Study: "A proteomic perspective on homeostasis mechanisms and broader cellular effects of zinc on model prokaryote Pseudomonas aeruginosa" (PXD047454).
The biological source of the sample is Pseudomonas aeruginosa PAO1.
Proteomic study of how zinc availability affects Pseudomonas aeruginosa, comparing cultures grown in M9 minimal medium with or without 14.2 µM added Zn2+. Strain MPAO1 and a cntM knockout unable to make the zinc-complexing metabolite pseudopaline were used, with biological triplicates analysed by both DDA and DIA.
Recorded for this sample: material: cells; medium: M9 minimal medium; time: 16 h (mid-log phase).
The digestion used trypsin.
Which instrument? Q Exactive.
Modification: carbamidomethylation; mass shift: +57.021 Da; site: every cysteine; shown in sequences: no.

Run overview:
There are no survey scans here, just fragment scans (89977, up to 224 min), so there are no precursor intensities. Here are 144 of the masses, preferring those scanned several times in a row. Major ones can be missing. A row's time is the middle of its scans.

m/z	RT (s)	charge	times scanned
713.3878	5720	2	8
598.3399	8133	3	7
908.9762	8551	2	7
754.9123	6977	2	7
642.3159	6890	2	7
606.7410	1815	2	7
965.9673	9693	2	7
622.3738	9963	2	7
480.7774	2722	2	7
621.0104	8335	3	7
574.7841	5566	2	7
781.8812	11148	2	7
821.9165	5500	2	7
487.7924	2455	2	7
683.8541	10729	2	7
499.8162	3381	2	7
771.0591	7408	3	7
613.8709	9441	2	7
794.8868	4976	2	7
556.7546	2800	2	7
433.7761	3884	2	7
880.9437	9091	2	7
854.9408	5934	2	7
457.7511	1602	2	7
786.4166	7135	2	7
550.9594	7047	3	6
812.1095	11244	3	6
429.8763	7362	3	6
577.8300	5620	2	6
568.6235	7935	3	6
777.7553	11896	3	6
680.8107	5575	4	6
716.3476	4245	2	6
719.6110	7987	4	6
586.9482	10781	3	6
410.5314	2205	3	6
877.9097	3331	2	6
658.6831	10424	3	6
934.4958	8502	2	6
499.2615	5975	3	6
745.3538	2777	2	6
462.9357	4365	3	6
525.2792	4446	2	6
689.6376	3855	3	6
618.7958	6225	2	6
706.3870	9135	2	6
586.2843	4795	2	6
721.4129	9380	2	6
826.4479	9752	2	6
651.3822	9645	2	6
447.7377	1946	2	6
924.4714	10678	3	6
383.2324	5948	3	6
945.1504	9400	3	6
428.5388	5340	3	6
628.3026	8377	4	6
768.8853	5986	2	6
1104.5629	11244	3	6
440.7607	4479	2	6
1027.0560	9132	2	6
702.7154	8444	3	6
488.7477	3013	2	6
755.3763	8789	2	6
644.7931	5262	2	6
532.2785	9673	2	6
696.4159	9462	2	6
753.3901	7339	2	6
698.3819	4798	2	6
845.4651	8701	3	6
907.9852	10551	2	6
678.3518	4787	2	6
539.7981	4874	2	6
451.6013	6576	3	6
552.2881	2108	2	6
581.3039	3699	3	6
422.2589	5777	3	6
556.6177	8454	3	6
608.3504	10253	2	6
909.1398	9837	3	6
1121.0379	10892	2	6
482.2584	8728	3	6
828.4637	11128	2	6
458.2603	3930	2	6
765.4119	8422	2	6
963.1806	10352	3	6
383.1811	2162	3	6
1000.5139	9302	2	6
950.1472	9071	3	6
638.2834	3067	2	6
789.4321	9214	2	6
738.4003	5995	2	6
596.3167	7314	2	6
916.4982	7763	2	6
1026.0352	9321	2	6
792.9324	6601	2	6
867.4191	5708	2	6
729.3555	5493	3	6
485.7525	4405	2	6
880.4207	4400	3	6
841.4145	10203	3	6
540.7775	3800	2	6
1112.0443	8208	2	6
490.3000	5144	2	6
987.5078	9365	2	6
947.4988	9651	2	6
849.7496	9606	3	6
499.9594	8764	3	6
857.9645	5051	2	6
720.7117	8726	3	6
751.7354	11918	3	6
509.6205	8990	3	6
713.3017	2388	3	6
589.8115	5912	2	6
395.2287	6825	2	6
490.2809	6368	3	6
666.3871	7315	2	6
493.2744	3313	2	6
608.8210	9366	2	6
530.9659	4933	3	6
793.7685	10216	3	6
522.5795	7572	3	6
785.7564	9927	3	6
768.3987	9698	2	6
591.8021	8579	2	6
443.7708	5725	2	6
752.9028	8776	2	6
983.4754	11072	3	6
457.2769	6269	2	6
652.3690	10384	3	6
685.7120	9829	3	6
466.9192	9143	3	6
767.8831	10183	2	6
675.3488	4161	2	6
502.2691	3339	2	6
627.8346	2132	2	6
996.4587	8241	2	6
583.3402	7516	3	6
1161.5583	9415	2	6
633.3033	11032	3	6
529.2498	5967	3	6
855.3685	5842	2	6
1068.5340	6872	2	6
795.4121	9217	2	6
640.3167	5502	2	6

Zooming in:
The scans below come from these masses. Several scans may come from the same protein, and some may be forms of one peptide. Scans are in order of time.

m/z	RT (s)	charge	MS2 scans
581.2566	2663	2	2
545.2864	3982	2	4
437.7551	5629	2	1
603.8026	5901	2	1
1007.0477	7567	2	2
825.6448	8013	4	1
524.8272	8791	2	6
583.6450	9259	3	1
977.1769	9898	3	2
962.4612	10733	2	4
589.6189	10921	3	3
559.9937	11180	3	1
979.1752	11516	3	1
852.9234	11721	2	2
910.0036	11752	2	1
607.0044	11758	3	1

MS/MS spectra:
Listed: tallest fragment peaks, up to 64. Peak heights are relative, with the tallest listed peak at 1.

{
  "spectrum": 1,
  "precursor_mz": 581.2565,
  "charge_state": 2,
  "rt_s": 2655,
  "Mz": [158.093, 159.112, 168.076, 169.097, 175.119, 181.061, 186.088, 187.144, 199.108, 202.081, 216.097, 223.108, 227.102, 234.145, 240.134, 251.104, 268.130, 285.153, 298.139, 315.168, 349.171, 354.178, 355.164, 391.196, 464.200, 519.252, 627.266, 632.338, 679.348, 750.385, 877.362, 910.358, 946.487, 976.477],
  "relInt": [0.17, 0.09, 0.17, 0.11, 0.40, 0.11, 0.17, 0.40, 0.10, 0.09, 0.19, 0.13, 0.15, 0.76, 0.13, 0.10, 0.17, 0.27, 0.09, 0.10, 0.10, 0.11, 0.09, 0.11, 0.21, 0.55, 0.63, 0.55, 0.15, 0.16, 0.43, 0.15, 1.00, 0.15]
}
Potential peptides:
- QGVSYYDDSK (99%)
From: UDP-N-acetylmuramoylalanine--D-glutamate ligase (murD, Q9HVZ9)
Peaks accounted for:
  158.093 a2
  168.076 b2-H2O
  186.088 b2
  223.108 internal SY-CO
  234.145 y2
  251.104 internal SY
  268.130 b3-NH3
  285.153 b3
  349.171 y3
  354.178 b4-H2O
  355.164 b4-NH3
  464.200 y4
  627.266 y5
  877.362 y7
  910.358 b8-H2O

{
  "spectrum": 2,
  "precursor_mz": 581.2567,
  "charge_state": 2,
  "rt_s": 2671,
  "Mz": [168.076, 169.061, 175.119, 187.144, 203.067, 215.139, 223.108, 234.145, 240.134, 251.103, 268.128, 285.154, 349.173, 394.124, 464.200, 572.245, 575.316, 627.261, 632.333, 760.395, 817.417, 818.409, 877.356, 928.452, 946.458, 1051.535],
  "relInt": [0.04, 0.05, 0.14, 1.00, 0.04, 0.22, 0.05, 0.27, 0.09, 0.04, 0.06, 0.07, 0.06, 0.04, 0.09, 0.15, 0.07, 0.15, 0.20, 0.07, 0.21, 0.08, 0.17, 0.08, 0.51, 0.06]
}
Same precursor as scan 1 and at about the same time. Shared peaks include that scan's b3, y2, y3, y4, y5 and y7.
Potential peptides:
- QGVSYYDDSK (99%)
From: UDP-N-acetylmuramoylalanine--D-glutamate ligase (murD, Q9HVZ9)
Peaks accounted for:
  168.076 b2-H2O
  169.061 b2-NH3
  234.145 y2
  268.128 b3-NH3
  285.154 b3
  349.173 y3
  394.124 internal YDD
  464.200 y4
  572.245 precursor-H2O++
  627.261 y5
  877.356 y7
Probable co-eluting peptide: TIEGQGSLAER (2+), giving y1 175.119, b2 215.139, y5 575.316, y6 632.333, y7 760.395, y8 817.417, y9 946.458

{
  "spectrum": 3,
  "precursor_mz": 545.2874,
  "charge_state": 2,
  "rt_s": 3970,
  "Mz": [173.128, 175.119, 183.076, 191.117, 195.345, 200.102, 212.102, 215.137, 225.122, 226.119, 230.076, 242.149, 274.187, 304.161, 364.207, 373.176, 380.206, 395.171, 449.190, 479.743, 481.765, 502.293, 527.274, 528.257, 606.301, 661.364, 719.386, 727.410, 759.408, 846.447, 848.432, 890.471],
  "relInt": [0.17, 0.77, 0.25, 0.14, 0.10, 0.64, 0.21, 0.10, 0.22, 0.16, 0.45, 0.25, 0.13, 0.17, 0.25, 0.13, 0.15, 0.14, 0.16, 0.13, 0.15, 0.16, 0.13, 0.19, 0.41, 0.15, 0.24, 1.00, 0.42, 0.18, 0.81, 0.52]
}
Potential peptides:
- AQYPQVEVR (99%)
From: UDP-N-acetylmuramoylalanine--D-glutamate ligase (murD, Q9HVZ9)
Peaks accounted for:
  175.119 y1
  183.076 b2-NH3
  200.102 b2
  226.119 internal PQ
  274.187 y2
  364.207 y6++
  502.293 y4
  727.410 y6
  890.471 y7

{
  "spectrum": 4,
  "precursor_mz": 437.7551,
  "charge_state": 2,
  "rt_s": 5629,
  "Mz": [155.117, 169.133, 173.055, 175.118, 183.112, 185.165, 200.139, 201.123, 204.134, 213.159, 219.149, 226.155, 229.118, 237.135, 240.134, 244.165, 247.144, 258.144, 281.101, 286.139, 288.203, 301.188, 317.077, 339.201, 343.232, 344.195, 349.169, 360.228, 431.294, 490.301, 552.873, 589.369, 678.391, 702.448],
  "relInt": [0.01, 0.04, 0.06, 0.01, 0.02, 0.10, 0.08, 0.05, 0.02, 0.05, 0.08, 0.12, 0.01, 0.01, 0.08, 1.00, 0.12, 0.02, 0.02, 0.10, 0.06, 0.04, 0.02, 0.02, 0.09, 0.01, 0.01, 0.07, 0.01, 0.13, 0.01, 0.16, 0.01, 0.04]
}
Potential peptides:
- GDIVFVPK (99%)
From: PslD (pslD, Q9I1N5)
Peaks accounted for:
  173.055 b2
  185.165 internal IV-CO
  201.123 internal DI-CO
  213.159 internal IV
  219.149 internal VF-CO
  226.155 y2-H2O
  229.118 internal DI
  244.165 y2
  247.144 internal VF
  258.144 a3
  286.139 b3
  343.232 y3
  344.195 internal FVP
  360.228 internal IVF
  490.301 y4
  589.369 y5
  702.448 y6

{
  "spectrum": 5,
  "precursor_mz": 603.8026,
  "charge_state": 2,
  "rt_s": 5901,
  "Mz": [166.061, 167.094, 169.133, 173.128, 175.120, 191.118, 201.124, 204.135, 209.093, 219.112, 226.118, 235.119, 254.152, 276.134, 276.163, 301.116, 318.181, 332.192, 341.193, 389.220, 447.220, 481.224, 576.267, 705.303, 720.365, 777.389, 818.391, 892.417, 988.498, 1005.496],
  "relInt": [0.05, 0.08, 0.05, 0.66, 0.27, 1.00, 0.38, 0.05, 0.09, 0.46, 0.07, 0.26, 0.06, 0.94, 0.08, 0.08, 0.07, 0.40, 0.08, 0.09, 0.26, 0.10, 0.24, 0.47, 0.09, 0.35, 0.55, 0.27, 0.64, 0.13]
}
Potential peptides:
- AFGLIEEDGQK (99%)
From: UDP-N-acetylmuramoylalanine--D-glutamate ligase (murD, Q9HVZ9)
Peaks accounted for:
  191.118 a2
  219.112 b2
  276.134 b3
  301.116 internal DGQ
  318.181 internal FGL
  332.192 y3
  389.220 b4
  447.220 y4
  576.267 y5
  705.303 y6
  818.391 y7
  988.498 y9

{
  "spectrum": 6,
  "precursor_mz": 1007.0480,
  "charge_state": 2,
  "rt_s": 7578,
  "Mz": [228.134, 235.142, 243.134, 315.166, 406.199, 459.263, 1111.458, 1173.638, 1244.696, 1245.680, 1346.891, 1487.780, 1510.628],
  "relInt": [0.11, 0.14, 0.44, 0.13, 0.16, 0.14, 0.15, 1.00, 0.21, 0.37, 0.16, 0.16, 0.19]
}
Potential peptides:
- VTVNINQAPGNTVFVGGAVR (60%)
- other (40%)
From: PslD (pslD, Q9I1N5), if the peptide is right
Peaks accounted for:
  228.134 internal NI
  315.166 internal TVN
  459.263 y5
  1173.638 y12
  1244.696 y13

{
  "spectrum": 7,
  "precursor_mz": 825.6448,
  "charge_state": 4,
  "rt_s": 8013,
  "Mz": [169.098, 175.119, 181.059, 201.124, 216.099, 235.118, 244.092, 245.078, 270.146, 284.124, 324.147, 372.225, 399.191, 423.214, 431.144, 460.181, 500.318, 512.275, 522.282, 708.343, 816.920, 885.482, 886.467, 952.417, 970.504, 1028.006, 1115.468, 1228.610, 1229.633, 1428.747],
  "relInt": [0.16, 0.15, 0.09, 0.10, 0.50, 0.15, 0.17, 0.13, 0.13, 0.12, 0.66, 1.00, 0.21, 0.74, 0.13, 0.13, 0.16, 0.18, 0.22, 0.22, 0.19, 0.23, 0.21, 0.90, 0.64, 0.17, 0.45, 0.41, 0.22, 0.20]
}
Potential peptides: none found
Some peaks fit a peptide that may have been co-isolated: WHVVADEDYQDPATEITVEDVQEQKPGAK (4+), giving b2 324.147, y4 372.225, b3 423.214, y5 500.318, b4 522.282, b6 708.343, y8 885.482, b8 952.417, y11 1228.610

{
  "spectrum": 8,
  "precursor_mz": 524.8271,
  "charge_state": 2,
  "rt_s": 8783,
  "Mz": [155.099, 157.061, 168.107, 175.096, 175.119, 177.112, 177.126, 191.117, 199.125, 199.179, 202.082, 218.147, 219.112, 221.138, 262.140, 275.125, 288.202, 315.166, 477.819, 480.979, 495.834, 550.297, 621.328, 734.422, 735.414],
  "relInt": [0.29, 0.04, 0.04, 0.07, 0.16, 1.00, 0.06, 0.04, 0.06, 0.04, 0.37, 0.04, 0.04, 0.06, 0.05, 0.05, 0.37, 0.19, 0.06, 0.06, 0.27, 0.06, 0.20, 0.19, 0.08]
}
Potential peptides: unknown

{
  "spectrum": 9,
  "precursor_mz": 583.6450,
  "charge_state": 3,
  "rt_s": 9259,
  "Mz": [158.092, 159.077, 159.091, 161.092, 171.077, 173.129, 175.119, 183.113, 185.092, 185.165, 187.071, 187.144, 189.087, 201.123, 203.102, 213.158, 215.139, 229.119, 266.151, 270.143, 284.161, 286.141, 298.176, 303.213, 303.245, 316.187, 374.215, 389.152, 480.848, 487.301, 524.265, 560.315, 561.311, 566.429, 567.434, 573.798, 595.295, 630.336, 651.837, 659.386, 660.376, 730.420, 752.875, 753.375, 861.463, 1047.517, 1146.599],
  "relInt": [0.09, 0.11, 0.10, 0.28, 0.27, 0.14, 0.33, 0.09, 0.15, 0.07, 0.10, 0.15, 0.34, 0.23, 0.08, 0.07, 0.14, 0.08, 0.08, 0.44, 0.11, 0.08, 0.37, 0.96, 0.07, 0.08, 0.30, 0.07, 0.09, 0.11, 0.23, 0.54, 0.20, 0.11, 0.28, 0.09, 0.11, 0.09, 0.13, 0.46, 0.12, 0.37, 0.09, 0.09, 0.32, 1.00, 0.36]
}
Potential peptides:
- STVTTLVGEMAVAADKR (99%)
From: UDP-N-acetylmuramoylalanine--D-glutamate ligase (murD, Q9HVZ9)
Peaks accounted for:
  158.092 y1-NH3
  159.077 internal GE-CO
  161.092 a2
  171.077 b2-H2O
  173.129 internal TV-CO
  175.119 y1
  183.113 internal TV-H2O
  185.092 internal TT-H2O
  185.165 internal LV-CO
  187.071 internal GE
  187.144 internal TL-CO
  189.087 b2
  201.123 internal TV
  203.102 internal TT
  213.158 internal LV
  215.139 internal TL
  270.143 b3-H2O
  286.141 internal VGE
  298.176 internal TTL-H2O
  303.213 y2
  316.187 internal TTL
  389.152 internal GEMA
  524.265 y10++
  560.315 y5
  573.798 y11++
  630.336 y12++
  659.386 y6
  730.420 y7
  861.463 y8
  1047.517 y10
  1146.599 y11

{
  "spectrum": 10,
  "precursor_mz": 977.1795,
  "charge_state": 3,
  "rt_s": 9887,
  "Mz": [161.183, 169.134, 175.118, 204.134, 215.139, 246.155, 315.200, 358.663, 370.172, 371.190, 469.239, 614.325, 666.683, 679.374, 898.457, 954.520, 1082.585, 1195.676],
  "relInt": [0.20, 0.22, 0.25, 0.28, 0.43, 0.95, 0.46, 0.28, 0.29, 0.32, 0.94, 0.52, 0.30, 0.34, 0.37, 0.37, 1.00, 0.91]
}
Potential peptides:
- NPSAVPIPAANNM(+15.99)EQAILGAGGILPVGDAR (90%)
From: PslD (pslD, Q9I1N5)
Peaks accounted for:
  175.118 y1
  246.155 y2
  370.172 b4
  469.239 b5
  614.325 y6
  679.374 b7
  1082.585 y12
  1195.676 y13

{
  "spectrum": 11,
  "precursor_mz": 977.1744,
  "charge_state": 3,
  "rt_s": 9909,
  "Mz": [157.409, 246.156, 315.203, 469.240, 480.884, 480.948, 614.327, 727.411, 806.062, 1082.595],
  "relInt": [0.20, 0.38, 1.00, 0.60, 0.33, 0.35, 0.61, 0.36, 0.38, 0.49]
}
Same precursor as scan 10 and at about the same time. The peaks in common include that scan's b5, y2, y6 and y12.
Potential peptides:
- NPSAVPIPAANNM(+15.99)EQAILGAGGILPVGDAR (60%)
- other (40%)
From: PslD (pslD, Q9I1N5), if the peptide is right
Peaks accounted for:
  246.156 y2
  469.240 b5
  614.327 y6
  727.411 y7
  1082.595 y12

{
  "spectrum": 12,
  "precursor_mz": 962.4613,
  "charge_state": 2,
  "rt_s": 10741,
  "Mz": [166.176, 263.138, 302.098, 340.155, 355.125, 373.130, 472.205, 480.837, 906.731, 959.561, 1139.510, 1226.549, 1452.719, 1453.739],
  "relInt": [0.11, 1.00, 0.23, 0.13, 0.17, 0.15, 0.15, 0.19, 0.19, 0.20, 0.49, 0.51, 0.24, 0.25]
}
Potential peptides:
- EGDAVLLSPACASLDMFK (90%)
From: UDP-N-acetylmuramoylalanine--D-glutamate ligase (murD, Q9HVZ9)
Peaks accounted for:
  302.098 b3
  355.125 b4-H2O
  373.130 b4
  472.205 b5
  1139.510 y10
  1226.549 y11
  1452.719 y13

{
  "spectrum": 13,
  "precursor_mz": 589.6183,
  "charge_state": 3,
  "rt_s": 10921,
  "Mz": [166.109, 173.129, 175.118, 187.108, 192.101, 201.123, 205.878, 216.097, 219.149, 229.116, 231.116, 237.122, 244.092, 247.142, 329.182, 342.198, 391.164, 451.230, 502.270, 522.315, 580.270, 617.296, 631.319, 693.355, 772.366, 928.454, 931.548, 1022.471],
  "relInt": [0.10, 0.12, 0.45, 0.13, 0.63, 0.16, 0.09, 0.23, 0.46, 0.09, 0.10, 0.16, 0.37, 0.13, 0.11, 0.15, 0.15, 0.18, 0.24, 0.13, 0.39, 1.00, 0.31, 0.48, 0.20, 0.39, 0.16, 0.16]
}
Potential peptides: not identified

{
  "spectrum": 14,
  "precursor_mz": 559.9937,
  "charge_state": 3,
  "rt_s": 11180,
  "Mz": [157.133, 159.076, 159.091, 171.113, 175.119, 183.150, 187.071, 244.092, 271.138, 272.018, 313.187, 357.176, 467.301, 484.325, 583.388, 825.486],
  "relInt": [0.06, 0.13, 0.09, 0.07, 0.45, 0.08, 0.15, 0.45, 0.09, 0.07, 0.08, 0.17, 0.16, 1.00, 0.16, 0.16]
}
Potential peptides:
- DAGLIAQALGNAVPLVR (90%)
From: UDP-N-acetylmuramoylalanine--D-glutamate ligase (murD, Q9HVZ9)
Peaks accounted for:
  159.076 a2
  171.113 internal GL
  175.119 y1
  187.071 b2
  244.092 b3
  271.138 internal AQA
  313.187 internal IAQ
  357.176 b4
  467.301 y4-NH3
  484.325 y4
  583.388 y5
  825.486 y8

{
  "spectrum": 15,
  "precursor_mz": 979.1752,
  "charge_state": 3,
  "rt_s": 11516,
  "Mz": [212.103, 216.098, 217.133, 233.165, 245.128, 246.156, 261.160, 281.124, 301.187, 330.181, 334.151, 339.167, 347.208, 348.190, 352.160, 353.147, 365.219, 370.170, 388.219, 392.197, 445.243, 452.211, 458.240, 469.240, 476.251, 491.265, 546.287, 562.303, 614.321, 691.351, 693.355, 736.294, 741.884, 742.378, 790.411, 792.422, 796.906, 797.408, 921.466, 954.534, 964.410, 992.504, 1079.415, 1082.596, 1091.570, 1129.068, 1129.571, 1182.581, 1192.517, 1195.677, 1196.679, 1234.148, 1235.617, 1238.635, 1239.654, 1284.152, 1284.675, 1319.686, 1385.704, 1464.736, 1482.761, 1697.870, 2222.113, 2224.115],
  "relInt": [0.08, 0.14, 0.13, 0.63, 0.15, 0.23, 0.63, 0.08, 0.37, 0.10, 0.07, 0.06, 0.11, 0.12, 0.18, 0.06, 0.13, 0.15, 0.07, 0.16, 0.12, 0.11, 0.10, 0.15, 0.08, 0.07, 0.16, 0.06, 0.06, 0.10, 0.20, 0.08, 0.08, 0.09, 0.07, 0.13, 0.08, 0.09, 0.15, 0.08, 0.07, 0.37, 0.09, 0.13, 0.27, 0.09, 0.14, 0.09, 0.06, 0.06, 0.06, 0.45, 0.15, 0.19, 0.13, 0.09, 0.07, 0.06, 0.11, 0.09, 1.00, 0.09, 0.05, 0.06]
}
Potential peptides:
- NPSAVPIPAANNMEQAILGAGGILPVGDAR with a sodium ion in place of a proton (+21.982 Da); the site is not settled (40%)
- other (60%)
From: PslD (pslD, Q9I1N5), if the peptide is right
Peaks accounted for:
  212.103 b2
  246.156 y2
  281.124 b3-H2O
  352.160 b4-H2O
  353.147 b4-NH3
  370.170 b4
  452.211 b5-NH3
  469.240 b5
  614.321 y6
  954.534 y10
  1082.596 y12
  1129.068 y23++
  1129.571 b12-NH3
  1195.677 y13
  1196.679 y13 isotope
  1234.148 y25++

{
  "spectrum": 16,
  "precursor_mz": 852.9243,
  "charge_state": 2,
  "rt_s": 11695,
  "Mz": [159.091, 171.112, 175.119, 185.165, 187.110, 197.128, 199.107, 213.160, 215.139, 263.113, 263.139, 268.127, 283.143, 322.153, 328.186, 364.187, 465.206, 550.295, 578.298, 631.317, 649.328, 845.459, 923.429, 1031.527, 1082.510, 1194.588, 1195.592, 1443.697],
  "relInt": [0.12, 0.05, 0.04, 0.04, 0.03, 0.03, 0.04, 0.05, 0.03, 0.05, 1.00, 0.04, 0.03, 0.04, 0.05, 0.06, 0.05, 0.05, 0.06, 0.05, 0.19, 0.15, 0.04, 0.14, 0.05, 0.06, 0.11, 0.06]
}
Potential peptides: unknown

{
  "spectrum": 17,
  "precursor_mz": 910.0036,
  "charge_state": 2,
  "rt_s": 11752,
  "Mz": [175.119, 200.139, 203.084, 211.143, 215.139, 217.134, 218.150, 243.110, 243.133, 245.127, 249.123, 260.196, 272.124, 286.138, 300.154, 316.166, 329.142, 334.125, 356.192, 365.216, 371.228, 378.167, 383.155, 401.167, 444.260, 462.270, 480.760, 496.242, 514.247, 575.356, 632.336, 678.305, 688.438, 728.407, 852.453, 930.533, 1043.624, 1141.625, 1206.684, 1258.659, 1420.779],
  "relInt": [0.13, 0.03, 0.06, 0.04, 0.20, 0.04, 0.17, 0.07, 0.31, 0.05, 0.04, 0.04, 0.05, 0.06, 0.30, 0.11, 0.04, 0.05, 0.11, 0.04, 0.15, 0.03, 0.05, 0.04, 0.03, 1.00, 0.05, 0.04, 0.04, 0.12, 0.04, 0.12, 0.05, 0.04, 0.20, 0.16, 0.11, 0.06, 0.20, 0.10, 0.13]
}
Potential peptides:
- IEGVDVYLNQLLPFAK (99%)
From: PslD (pslD, Q9I1N5)
Peaks accounted for:
  200.139 y2-H2O
  211.143 internal LP
  215.139 a2
  217.134 internal PF-CO
  218.150 y2
  243.110 internal NQ
  243.133 b2
  245.127 internal PF
  272.124 internal GVD
  286.138 internal EGV
  300.154 b3
  316.166 internal PFA
  356.192 internal LNQ
  365.216 y3
  378.167 internal DVY
  401.167 internal EGVD
  444.260 y4-H2O
  462.270 y4
  496.242 b5-H2O
  514.247 b5
  575.356 y5
  688.438 y6
  930.533 y8
  1043.624 y9
  1206.684 y10
  1420.779 y12

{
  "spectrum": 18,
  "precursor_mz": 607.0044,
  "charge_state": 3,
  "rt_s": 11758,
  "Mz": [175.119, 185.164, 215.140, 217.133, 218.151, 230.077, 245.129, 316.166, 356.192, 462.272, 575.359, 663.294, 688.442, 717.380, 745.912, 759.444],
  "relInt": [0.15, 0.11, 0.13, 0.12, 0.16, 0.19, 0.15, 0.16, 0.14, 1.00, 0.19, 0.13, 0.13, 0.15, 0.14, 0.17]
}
The same neutral mass as scan 17, at another charge and at about the same time. The peaks in common include scan 17's y2, y4, y5 and y6.
Potential peptides:
- IEGVDVYLNQLLPFAK (90%)
From: PslD (pslD, Q9I1N5)
Peaks accounted for:
  215.140 a2
  217.133 internal PF-CO
  218.151 y2
  245.129 internal PF
  316.166 internal PFA
  356.192 internal LNQ
  462.272 y4
  575.359 y5
  688.442 y6

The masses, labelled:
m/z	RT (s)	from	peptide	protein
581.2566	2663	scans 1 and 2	QGVSYYDDSK	murD
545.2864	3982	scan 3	AQYPQVEVR	murD
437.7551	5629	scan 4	GDIVFVPK	pslD
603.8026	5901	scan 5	AFGLIEEDGQK	murD
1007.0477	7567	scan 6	VTVNINQAPGNTVFVGGAVR (uncertain)	pslD, if the peptide is right
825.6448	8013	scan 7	unknown	-
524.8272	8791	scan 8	unknown	-
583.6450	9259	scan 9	STVTTLVGEMAVAADKR	murD
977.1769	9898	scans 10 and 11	NPSAVPIPAANNM(+15.99)EQAILGAGGILPVGDAR	pslD
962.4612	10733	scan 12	EGDAVLLSPACASLDMFK	murD
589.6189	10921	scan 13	unknown	-
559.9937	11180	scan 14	DAGLIAQALGNAVPLVR	murD
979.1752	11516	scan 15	NPSAVPIPAANNMEQAILGAGGILPVGDAR with a sodium ion in place of a proton (+21.982 Da) (unlocalised) (only a guess)	pslD, if the peptide is right
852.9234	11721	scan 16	unknown	-
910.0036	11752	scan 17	IEGVDVYLNQLLPFAK	pslD
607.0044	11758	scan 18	IEGVDVYLNQLLPFAK	pslD

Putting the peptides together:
- Scans 1, 2, 3, 5, 9, 12 and 14: 6 peptides of UDP-N-acetylmuramoylalanine--D-glutamate ligase (murD, Q9HVZ9). These scans cover residues 50-58, 121-137, 243-253, 317-326, 381-397 and 414-431 of its 448 residues.
- Scans 4, 10, 17 and 18: 3 peptides of PslD (pslD, Q9I1N5). These scans cover residues 145-174, 213-220 and 227-242 of its 256 residues. Scans 6, 11 and 15 may belong here too.